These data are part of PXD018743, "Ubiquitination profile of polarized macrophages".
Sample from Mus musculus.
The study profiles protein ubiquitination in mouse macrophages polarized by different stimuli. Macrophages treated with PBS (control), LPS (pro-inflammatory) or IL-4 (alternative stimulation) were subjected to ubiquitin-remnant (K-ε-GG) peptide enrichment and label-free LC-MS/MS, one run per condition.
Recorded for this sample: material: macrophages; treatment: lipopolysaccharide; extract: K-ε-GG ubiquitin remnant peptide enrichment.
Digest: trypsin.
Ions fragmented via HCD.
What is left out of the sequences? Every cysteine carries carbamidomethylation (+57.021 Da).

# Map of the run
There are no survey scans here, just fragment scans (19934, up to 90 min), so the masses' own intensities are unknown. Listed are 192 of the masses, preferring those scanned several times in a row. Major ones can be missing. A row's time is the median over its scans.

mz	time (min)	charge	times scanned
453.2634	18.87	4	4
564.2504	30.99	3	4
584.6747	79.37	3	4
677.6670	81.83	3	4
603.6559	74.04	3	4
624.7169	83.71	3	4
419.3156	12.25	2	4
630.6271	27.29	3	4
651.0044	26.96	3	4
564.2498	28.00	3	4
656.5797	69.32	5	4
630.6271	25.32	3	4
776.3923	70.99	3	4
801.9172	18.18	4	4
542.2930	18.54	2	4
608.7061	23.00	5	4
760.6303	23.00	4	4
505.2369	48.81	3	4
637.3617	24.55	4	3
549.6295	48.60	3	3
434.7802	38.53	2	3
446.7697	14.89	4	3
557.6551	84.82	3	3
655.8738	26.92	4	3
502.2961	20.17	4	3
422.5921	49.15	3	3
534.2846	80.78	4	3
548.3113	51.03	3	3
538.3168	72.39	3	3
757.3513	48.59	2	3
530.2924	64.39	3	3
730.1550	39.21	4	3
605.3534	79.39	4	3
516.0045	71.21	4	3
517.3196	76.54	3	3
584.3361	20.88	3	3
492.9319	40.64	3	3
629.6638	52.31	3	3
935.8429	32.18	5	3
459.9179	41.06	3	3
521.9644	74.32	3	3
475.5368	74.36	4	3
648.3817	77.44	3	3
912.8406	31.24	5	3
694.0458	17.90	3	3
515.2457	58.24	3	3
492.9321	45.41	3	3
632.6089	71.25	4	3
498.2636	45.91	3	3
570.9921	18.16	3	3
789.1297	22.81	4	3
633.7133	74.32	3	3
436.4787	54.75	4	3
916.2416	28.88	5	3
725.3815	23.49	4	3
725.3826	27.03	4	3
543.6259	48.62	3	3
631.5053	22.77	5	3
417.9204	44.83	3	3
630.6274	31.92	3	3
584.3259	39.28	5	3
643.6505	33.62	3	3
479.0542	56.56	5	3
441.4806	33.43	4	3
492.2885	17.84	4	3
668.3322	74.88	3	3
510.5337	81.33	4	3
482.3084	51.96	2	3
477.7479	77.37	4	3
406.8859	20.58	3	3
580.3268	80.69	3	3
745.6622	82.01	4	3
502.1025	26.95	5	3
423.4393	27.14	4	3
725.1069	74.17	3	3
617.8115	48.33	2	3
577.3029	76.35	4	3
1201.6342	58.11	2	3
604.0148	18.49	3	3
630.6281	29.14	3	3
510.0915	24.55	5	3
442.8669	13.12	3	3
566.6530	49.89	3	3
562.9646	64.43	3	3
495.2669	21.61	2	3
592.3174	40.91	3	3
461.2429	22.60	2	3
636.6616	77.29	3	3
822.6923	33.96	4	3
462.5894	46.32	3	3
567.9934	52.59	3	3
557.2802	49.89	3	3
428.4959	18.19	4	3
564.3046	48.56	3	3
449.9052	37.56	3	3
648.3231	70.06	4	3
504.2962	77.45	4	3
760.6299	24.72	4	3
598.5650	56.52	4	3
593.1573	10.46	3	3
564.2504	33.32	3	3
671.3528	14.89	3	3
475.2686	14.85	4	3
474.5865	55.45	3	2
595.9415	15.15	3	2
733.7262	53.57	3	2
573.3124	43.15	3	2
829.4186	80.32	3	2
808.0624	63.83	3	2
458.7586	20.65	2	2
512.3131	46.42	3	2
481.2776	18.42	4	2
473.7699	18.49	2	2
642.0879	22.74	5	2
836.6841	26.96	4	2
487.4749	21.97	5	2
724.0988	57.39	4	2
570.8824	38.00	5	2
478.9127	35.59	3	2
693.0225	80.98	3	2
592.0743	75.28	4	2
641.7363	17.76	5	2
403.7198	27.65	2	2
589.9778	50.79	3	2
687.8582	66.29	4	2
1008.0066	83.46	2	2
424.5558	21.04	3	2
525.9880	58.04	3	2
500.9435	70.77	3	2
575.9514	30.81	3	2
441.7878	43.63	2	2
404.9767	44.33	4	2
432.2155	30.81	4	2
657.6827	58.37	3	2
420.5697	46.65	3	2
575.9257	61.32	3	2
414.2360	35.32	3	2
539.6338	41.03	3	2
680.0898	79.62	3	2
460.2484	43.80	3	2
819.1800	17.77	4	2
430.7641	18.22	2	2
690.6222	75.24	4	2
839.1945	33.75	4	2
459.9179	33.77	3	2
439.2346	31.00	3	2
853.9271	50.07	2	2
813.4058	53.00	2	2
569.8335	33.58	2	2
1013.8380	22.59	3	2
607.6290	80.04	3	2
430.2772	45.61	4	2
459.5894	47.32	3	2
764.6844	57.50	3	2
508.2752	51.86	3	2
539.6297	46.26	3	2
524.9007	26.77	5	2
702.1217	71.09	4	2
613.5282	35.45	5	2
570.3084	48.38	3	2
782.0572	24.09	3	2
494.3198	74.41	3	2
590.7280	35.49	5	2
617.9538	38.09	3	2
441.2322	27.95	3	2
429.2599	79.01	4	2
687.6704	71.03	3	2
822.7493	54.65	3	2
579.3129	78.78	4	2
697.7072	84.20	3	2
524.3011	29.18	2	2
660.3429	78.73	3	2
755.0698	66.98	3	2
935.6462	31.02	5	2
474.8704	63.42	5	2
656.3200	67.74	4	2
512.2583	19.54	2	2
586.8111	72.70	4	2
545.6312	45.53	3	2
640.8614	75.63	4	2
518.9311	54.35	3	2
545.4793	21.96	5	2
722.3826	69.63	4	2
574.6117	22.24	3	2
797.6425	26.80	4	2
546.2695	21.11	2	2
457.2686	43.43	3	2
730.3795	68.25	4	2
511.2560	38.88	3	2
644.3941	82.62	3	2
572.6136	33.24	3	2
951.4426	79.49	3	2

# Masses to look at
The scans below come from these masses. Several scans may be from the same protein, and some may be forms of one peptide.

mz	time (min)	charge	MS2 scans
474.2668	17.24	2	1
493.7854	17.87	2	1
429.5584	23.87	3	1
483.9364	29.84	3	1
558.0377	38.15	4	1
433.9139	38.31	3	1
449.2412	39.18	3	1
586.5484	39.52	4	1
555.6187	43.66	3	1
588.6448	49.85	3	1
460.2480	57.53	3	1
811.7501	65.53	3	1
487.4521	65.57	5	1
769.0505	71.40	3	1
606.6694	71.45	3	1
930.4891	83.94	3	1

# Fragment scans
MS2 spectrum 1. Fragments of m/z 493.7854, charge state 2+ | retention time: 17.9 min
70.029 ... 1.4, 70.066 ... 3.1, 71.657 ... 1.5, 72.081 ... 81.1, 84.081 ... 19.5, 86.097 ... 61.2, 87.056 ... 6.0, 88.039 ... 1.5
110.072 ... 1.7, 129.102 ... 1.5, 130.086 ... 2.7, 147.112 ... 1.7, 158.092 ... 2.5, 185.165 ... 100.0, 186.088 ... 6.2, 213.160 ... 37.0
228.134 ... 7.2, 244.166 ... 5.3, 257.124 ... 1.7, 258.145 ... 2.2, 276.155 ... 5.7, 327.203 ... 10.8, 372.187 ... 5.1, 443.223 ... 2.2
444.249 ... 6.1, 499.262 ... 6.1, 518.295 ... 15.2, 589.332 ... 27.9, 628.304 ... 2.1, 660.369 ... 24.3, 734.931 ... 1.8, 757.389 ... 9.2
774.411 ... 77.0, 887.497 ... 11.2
Peaks accounted for: 147.112: y1, 276.155: y2, 518.295: y3, 589.332: y4, 660.369: y5, 774.411: y6, 887.497: y7, 444.249: y7++, 213.160: b2, 327.203: b3, 129.102: y1-H2O, 130.086: y1-NH3, 258.145: y2-H2O, 757.389: y6-NH3, 185.165: a2, 158.092: NA-CO internal, 186.088: NA internal, 228.134: LN internal, 257.124: NAA internal, 372.187: K(gg)E internal, 443.223: AK(gg)E internal, 499.262: NAAK(gg) internal, 72.081: Imm-V, 84.081: Imm-K-NH3, 86.097: Imm-L/I, 87.056: Imm-N
Match: VLNAAK(gg)EK (0.99)
From: Sterol O-acyltransferase 1 (Soat1, Q61263)

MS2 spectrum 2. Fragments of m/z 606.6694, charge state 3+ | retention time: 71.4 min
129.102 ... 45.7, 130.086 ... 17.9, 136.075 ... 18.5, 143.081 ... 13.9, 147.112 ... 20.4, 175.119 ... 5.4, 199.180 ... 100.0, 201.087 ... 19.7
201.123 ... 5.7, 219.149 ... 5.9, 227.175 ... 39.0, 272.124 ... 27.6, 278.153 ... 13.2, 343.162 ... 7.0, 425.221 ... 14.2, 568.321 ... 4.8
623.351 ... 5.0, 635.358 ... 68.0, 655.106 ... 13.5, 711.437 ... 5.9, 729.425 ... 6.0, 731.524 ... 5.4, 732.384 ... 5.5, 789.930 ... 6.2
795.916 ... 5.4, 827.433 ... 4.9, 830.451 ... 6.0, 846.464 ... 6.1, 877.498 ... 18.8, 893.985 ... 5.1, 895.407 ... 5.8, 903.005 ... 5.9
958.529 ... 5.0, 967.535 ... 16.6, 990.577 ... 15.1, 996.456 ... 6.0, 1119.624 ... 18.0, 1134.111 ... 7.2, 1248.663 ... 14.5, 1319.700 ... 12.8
Peaks accounted for: 147.112: y1, 278.153: y2, 425.221: y3, 635.358: y5, 877.498: y6, 990.577: y7, 1119.624: y8, 1248.663: y9, 1319.700: y10, 795.916: y13++, 227.175: b2, 129.102: y1-H2O, 130.086: y1-NH3, 827.433: b14-NH3++, 199.180: a2, 143.081: AA internal, 201.087: AE internal, 272.124: AAE internal, 343.162: AAEA internal
Match: LLAAEAEELK(gg)PLFMK as its M+1 isotope (0.99)
From: Sterol O-acyltransferase 1 (Soat1, Q61263)

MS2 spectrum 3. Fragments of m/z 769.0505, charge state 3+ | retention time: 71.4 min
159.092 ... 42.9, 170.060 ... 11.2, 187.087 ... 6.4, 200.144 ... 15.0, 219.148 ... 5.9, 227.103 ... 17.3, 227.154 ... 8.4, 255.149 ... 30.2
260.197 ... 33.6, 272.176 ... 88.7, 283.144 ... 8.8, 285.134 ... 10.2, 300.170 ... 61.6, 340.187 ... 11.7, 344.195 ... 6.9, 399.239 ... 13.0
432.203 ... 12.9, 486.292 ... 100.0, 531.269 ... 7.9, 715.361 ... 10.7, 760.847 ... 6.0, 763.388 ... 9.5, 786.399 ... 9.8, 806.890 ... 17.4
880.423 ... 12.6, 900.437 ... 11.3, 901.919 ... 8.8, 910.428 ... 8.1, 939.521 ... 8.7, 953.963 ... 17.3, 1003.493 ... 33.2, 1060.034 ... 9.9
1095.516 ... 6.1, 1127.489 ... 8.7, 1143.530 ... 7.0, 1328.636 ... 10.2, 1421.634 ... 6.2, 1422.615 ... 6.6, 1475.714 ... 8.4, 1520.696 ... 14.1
Peaks accounted for: 260.197: y2, 486.292: y4, 715.361: y6, 786.399: y7, 900.437: y8, 1143.530: y10, 1328.636: y12, 1475.714: y13, 806.890: y14++, 880.423: y15++, 953.963: y16++, 1003.493: y17++, 1060.034: y18++, 300.170: b2, 399.239: b3, 910.428: b15++, 901.919: b15-NH3++, 272.176: a2, 227.103: PE internal, 285.134: FH internal, 340.187: PEL internal, 432.203: FFH internal, 531.269: VFFH internal, 159.092: Imm-W
Match: WLVFFHFGKNENANDPELK (0.99)
From: DnaJ homolog subfamily C member 10 (Dnajc10, Q9DC23)

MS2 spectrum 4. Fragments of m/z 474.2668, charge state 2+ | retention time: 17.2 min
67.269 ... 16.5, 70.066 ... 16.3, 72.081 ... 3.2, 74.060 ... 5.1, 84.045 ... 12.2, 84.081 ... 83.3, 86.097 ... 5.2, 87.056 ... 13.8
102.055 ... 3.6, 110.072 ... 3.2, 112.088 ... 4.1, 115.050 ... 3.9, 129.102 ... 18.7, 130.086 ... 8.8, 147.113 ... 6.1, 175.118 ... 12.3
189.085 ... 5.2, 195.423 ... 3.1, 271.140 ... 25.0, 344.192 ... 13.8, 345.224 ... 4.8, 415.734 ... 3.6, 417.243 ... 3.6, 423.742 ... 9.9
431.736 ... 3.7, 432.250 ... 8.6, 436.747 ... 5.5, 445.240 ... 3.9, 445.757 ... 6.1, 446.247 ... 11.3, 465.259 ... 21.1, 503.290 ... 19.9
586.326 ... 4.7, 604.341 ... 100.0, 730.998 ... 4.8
Peaks accounted for: 175.118: y1, 345.224: y3, 432.250: y4, 503.290: y5, 604.341: y6, 423.742: y7++, 344.192: b2, 445.240: b3, 586.326: y6-H2O, 74.060: a1, 417.243: a3, 465.259: precursor-H2O++, 86.097: Imm-L/I, 112.088: Imm-R-NH3
Match: TK(gg)TASGIR (0.99)
From: Integrin alpha-M (Itgam, P05555)

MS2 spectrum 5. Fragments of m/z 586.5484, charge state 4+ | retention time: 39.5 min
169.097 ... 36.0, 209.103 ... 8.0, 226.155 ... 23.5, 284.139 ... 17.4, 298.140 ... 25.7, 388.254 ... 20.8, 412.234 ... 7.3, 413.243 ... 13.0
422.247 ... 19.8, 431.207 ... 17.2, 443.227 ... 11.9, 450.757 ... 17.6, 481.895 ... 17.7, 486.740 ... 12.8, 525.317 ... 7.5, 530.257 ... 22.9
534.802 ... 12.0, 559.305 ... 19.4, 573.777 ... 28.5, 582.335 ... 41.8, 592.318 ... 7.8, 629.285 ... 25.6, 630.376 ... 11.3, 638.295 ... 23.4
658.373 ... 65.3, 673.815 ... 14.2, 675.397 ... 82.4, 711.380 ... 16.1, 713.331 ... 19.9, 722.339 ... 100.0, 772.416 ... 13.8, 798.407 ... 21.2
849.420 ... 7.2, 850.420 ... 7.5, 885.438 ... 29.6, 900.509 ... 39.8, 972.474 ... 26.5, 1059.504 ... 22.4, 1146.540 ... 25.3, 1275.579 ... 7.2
Peaks accounted for: 388.254: y4, 525.317: y5, 582.335: y6, 711.380: y7, 798.407: y8, 885.438: y9, 443.227: y9++, 972.474: y10, 486.740: y10++, 1059.504: y11, 530.257: y11++, 1146.540: y12, 573.777: y12++, 1275.579: y13, 638.295: y13++, 673.815: y14++, 722.339: y15++, 481.895: y15+++, 226.155: b2, 412.234: b3, 559.305: b4, 658.373: b5, 900.509: b6, 450.757: b6++, 534.802: b8++, 629.285: y13-H2O++, 713.331: y15-H2O++, 630.376: a5, 169.097: PA internal, 284.139: PW internal, 298.140: PAE internal, 431.207: PWF internal, 772.416: PWFVK(gg) internal
Match: KPWFVK(gg)PAESSSSSEGHGALK (0.99)
From: Integrin alpha-M (Itgam, P05555)

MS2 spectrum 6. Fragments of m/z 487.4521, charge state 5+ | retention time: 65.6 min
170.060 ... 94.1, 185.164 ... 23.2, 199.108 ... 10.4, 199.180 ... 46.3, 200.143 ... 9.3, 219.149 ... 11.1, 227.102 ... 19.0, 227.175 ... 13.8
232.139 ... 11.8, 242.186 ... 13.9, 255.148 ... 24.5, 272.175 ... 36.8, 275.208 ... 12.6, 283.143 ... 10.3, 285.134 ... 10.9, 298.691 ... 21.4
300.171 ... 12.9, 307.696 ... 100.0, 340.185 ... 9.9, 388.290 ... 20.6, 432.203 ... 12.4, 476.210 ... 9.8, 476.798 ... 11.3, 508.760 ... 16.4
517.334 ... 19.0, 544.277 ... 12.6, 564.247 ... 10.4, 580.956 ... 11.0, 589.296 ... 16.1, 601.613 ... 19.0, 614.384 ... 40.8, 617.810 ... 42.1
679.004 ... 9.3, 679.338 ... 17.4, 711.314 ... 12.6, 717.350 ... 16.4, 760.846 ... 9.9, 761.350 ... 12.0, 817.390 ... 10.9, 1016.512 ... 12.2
Against scan 3, this peptide measures about 128.09 Da heavier. Recurring here: scan 3's b2. Shifted by that mass: scan 3's y2 to 388.290 (y3 here), y4 to 614.384 (y5 here).
Peaks accounted for: 275.208: y2, 388.290: y3, 517.334: y4, 614.384: y5, 307.696: y5++, 580.956: y15+++, 679.004: y17+++, 300.171: b2, 298.691: y5-H2O++, 1016.512: b8-H2O, 508.760: b8-H2O++, 272.175: a2, 340.185: PEL internal, 432.203: FFH internal, 679.338: y17+++ M+1
Match: WLVFFHFGKNENANDPELKK (0.90)
From: DnaJ homolog subfamily C member 10 (Dnajc10, Q9DC23)

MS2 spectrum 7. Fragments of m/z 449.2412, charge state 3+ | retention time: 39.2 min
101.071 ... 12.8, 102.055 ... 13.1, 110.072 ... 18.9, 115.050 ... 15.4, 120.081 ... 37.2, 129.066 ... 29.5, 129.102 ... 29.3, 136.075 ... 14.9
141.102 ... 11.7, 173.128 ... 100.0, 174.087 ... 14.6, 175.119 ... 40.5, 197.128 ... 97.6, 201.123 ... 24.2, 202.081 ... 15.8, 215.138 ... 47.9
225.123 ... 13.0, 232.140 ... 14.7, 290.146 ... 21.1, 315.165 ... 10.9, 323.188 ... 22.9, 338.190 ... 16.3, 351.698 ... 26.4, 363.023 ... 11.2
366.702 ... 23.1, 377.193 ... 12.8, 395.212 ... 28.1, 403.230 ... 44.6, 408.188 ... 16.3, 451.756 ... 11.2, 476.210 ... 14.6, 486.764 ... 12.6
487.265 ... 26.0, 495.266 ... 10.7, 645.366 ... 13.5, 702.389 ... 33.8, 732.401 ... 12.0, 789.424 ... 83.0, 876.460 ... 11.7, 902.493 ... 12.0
Peaks accounted for: 175.119: y1, 290.146: y2, 403.230: y3, 645.366: y4, 323.188: y4++, 702.389: y5, 351.698: y5++, 789.424: y6, 395.212: y6++, 451.756: y7++, 495.266: y8++, 486.764: y8-NH3++, 225.123: b2-H2O, 102.055: a1, 215.138: a2, 173.128: SL-CO internal, 174.087: NS-CO internal, 201.123: SL internal, 202.081: NS internal, 315.165: INS internal
Match: EINSLSGK(gg)LDR (0.99)
From: Coiled-coil domain-containing protein 22 (Ccdc22, Q9JIG7)

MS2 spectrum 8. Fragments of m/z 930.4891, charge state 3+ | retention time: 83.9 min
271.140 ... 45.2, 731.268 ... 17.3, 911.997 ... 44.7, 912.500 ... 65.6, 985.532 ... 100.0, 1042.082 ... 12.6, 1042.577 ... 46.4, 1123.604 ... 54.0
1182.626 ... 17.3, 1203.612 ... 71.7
Peaks accounted for: 1182.626: y10, 911.997: y16++, 985.532: y17++, 1042.082: y18++, 1123.604: y19++, 1203.612: y20++, 271.140: b3, 912.500: y16++ M+1
Match: VNGLCYLFGSNLLRPPQQFPEALR (0.90)
From: Integrin alpha-M (Itgam, P05555)

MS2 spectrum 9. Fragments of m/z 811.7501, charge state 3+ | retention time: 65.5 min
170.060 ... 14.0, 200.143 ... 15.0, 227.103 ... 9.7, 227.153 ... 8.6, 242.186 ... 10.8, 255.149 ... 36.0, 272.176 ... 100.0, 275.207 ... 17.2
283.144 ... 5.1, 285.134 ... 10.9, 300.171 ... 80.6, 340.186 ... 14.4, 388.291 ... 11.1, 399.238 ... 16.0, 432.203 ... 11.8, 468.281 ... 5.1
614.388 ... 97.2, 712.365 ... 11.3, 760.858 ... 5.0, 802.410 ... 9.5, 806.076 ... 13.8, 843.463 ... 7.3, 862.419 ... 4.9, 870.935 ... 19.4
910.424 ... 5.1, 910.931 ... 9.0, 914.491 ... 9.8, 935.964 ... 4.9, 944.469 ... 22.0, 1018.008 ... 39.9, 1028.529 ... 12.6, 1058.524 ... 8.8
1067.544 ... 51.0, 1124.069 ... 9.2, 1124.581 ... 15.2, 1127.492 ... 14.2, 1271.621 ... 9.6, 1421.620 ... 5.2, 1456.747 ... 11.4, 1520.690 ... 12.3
Same neutral mass as scan 6, in a different charge state and at about the same time. Shared peaks include that scan's b2, y2, y3 and y5.
Peaks accounted for: 275.207: y2, 388.291: y3, 614.388: y5, 843.463: y7, 914.491: y8, 1028.529: y9, 1271.621: y11, 1456.747: y13, 802.410: y14++, 870.935: y15++, 944.469: y16++, 1018.008: y17++, 1067.544: y18++, 1124.069: y19++, 300.171: b2, 399.238: b3, 910.424: b15++, 862.419: y15-NH3++, 935.964: y16-NH3++, 1058.524: y18-H2O++, 272.176: a2, 806.076: precursor-NH3+++, 227.103: PE internal, 242.186: LK internal, 285.134: FH internal, 340.186: PEL internal, 432.203: FFH internal, 468.281: PELK internal, 910.931: b15++ M+1
Match: WLVFFHFGKNENANDPELKK (0.99)
From: DnaJ homolog subfamily C member 10 (Dnajc10, Q9DC23)

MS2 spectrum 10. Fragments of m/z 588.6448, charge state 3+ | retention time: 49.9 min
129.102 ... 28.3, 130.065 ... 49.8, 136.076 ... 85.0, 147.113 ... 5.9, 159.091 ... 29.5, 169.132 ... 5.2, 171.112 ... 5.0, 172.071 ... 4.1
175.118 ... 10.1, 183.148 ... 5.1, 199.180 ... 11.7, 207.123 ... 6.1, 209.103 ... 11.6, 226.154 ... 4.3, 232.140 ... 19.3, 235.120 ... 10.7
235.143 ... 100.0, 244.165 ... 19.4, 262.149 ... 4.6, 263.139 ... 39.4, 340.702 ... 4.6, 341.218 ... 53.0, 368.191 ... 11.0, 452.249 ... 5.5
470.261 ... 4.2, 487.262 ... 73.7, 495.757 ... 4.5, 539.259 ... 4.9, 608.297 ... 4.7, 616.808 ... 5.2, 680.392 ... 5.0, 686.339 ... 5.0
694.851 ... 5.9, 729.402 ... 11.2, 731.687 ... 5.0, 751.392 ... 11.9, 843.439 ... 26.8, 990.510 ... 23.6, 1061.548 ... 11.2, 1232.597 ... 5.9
Peaks accounted for: 175.118: y1, 262.149: y2, 487.262: y4, 729.402: y5, 843.439: y6, 990.510: y7, 495.757: y7++, 1061.548: y8, 1232.597: y10, 616.808: y10++, 694.851: y12++, 751.392: y13++, 263.139: b2, 608.297: y10-NH3++, 686.339: b7-NH3, 235.143: a2, 171.112: IG internal, 172.071: GN internal, 136.076: Imm-Y
Match: YVIGVGNAFNK(gg)PQSR (0.99)
From: Integrin alpha-M (Itgam, P05555)

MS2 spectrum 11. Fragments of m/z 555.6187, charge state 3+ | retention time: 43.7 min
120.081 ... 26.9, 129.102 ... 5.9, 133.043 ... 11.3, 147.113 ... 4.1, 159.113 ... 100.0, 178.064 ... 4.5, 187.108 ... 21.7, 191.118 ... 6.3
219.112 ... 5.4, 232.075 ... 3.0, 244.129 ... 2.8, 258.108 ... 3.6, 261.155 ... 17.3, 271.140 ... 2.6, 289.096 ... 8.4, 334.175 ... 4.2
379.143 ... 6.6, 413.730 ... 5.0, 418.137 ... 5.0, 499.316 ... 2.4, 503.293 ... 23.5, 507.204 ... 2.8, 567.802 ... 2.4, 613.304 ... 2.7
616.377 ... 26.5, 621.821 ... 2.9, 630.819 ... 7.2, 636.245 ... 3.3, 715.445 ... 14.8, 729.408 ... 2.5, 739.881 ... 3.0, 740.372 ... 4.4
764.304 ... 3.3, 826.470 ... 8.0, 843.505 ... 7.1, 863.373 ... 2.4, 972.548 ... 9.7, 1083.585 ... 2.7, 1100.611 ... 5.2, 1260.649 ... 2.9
Peaks accounted for: 147.113: y1, 261.155: y2, 503.293: y3, 616.377: y4, 715.445: y5, 843.505: y6, 972.548: y7, 1100.611: y8, 630.819: y9++, 739.881: y11++, 187.108: b2, 334.175: b3, 129.102: y1-H2O, 244.129: y2-NH3, 826.470: y6-NH3, 1083.585: y8-NH3, 621.821: y9-H2O++, 159.113: a2, 191.118: FA-CO internal, 219.112: FA internal, 232.075: AC internal, 258.108: QE internal, 289.096: CQ internal, 379.143: FAC internal, 418.137: CQE internal, 507.204: FACQ internal, 120.081: Imm-F, 133.043: Imm-C(cam)
Match: SVFACQEQVLK(gg)NK (0.99)
From: Integrin alpha-M (Itgam, P05555)

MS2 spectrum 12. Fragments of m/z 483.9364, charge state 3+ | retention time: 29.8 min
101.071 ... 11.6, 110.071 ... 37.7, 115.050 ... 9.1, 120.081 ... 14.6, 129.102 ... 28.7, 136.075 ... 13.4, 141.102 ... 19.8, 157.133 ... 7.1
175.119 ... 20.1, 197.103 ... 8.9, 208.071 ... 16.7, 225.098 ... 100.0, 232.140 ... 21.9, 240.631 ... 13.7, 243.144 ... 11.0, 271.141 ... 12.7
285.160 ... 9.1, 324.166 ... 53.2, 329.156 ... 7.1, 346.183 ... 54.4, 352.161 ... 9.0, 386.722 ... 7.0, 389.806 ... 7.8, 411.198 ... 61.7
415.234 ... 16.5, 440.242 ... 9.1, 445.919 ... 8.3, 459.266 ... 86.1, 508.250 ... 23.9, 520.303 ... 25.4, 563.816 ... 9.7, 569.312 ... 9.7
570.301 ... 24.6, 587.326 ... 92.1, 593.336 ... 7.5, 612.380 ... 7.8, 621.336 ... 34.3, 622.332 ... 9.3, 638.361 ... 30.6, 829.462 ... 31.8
Peaks accounted for: 175.119: y1, 232.140: y2, 346.183: y3, 459.266: y4, 587.326: y5, 829.462: y6, 415.234: y6++, 520.303: y8++, 563.816: y9++, 225.098: b2, 324.166: b3, 411.198: b4, 508.250: b5, 621.336: b6, 329.156: y3-NH3, 570.301: y5-NH3, 197.103: a2, 593.336: a6, 101.071: Imm-Q, 110.071: Imm-H
Match: SHVSPIK(gg)QLNGR (0.99)
From: Integrin alpha-M (Itgam, P05555)

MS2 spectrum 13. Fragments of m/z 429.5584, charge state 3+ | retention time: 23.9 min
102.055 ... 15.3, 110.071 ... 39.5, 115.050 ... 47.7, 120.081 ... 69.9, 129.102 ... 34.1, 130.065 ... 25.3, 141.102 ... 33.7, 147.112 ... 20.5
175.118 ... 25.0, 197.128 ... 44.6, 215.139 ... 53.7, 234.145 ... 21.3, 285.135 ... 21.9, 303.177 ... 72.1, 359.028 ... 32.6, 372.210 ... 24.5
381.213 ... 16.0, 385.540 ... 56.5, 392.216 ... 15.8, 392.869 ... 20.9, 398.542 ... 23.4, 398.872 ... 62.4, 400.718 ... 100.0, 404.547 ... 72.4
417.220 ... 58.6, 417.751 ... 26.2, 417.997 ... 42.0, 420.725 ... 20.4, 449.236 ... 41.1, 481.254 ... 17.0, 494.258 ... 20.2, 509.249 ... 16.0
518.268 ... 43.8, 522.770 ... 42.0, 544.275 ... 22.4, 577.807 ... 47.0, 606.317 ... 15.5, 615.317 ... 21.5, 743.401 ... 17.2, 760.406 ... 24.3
Peaks accounted for: 175.118: y1, 303.177: y3, 417.220: y4, 518.268: y5, 760.406: y6, 449.236: y7++, 522.770: y8++, 509.249: b4-H2O, 102.055: a1, 215.139: a2, 481.254: HK(gg)T internal, 110.071: Imm-H, 120.081: Imm-F
Match: ELFHK(gg)TNGAR (0.99)
From: Integrin alpha-M (Itgam, P05555)

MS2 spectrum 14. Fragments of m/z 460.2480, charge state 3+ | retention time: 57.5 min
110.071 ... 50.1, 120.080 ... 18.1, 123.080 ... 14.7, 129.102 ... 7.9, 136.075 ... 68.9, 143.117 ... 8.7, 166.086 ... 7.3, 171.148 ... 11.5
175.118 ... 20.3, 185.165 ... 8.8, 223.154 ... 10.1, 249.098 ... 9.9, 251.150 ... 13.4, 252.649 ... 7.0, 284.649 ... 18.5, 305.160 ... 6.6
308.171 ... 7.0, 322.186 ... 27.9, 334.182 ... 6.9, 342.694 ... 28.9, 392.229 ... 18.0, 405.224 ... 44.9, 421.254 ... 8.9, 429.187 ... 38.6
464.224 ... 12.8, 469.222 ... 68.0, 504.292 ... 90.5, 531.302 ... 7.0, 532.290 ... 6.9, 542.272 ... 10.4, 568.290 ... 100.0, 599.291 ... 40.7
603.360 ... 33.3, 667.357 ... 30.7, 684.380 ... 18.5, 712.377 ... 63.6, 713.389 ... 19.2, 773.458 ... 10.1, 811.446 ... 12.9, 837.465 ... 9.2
Peaks accounted for: 175.118: y1, 322.186: y2, 469.222: y3, 568.290: y4, 284.649: y4++, 667.357: y5, 334.182: y5++, 837.465: y7, 429.187: b3, 542.272: b4, 599.291: b5, 712.377: b6, 811.446: b7, 305.160: y2-NH3, 405.224: y3-CH4SO, 504.292: y4-CH4SO, 252.649: y4-CH4SO++, 603.360: y5-CH4SO, 684.380: a6, 223.154: HI-CO internal, 251.150: HI internal, 308.171: HIG internal, 421.254: HIGL internal, 110.071: Imm-H, 120.080: Imm-F, 136.075: Imm-Y
Match: YQHIGLVVM(ox)FR (0.99)
From: Integrin alpha-M (Itgam, P05555)

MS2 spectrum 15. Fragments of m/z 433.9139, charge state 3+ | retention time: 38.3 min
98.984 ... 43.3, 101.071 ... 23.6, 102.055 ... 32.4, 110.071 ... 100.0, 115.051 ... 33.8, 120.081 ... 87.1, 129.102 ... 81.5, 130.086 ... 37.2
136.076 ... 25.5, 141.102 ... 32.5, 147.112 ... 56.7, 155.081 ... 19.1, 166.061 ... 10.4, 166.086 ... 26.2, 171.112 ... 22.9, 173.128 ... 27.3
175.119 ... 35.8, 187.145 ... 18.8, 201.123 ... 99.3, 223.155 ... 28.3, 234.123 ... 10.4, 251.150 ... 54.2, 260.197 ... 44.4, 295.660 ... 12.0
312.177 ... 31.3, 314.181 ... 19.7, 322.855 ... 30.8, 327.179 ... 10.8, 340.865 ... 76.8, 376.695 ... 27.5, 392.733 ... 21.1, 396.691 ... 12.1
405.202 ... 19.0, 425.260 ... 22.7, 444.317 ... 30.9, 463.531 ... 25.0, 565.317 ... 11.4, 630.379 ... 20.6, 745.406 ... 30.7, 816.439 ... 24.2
Peaks accounted for: 147.112: y1, 260.197: y2, 187.145: y3++, 444.317: y4, 630.379: y6, 745.406: y7, 816.439: y8, 565.317: y10++, 171.112: b2, 129.102: y1-H2O, 130.086: y1-NH3, 102.055: Imm-E
Match: LGAK(gg)ADGEAILK (0.99)
From: Spermine synthase (Sms, P97355)

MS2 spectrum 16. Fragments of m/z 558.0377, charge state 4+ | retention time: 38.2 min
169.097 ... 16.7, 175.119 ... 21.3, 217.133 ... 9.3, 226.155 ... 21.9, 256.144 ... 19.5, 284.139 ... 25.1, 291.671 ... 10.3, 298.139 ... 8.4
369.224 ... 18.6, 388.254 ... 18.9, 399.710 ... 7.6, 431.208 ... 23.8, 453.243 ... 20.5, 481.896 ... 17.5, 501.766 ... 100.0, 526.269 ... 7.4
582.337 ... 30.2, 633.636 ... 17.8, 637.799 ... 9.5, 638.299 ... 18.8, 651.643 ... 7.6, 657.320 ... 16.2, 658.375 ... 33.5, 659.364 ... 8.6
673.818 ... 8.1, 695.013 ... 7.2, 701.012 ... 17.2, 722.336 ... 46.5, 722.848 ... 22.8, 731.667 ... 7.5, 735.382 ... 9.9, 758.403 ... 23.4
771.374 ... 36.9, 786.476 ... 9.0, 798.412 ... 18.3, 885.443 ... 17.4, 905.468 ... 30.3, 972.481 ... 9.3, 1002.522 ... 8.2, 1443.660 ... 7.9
Compared with scan 5, the neutral mass is about 114.04 Da lighter. Shared peaks include scan 5's y6, y8, y9, y10, y13++, y14++, y15++ and y15+++. Moved by the same mass: scan 5's b6 to 786.476.
Peaks accounted for: 388.254: y4, 582.337: y6, 291.671: y6++, 798.412: y8, 399.710: y8++, 885.443: y9, 972.481: y10, 638.299: y13++, 673.818: y14++, 1443.660: y15, 722.336: y15++, 481.896: y15+++, 701.012: y20+++, 226.155: b2, 658.375: b5, 786.476: b6, 633.636: b18+++, 657.320: b19+++, 695.013: b20+++, 169.097: PA internal, 256.144: PW-CO internal, 284.139: PW internal, 298.139: PAE internal, 431.208: PWF internal
Match: KPWFVKPAESSSSSEGHGALK (0.99)
From: Integrin alpha-M (Itgam, P05555)

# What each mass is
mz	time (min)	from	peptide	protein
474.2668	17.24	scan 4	TK(gg)TASGIR	Itgam
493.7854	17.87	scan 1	VLNAAK(gg)EK	Soat1
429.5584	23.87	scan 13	ELFHK(gg)TNGAR	Itgam
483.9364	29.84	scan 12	SHVSPIK(gg)QLNGR	Itgam
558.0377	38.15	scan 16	KPWFVKPAESSSSSEGHGALK	Itgam
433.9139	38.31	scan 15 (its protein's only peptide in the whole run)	LGAK(gg)ADGEAILK	Sms (rests on one peptide)
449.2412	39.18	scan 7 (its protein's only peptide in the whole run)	EINSLSGK(gg)LDR	Ccdc22 (rests on one peptide)
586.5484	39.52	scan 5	KPWFVK(gg)PAESSSSSEGHGALK	Itgam
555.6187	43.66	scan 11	SVFACQEQVLK(gg)NK	Itgam
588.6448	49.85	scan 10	YVIGVGNAFNK(gg)PQSR	Itgam
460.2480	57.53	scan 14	YQHIGLVVM(ox)FR	Itgam
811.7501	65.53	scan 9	WLVFFHFGKNENANDPELKK	Dnajc10
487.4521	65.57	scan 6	WLVFFHFGKNENANDPELKK	Dnajc10
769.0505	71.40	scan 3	WLVFFHFGKNENANDPELK	Dnajc10
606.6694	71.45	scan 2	LLAAEAEELK(gg)PLFMK as its M+1 isotope	Soat1
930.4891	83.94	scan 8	VNGLCYLFGSNLLRPPQQFPEALR	Itgam

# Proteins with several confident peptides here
- Scans 1 and 2: 2 peptides of Sterol O-acyltransferase 1 (Soat1, Q61263). These scans cover residues 43-57 and 268-275 of its 540 residues.
- Scans 3, 6 and 9: 2 peptides of DnaJ homolog subfamily C member 10 (Dnajc10, Q9DC23). These scans cover residues 367-386 of its 793 residues.
- Scans 4, 5, 8, 10, 11, 12, 13, 14 and 16: 8 peptides of Integrin alpha-M (Itgam, P05555). These scans cover residues 119-142, 213-232, 237-246, 283-297, 426-436, 634-646 and 841-861 of its 1153 residues.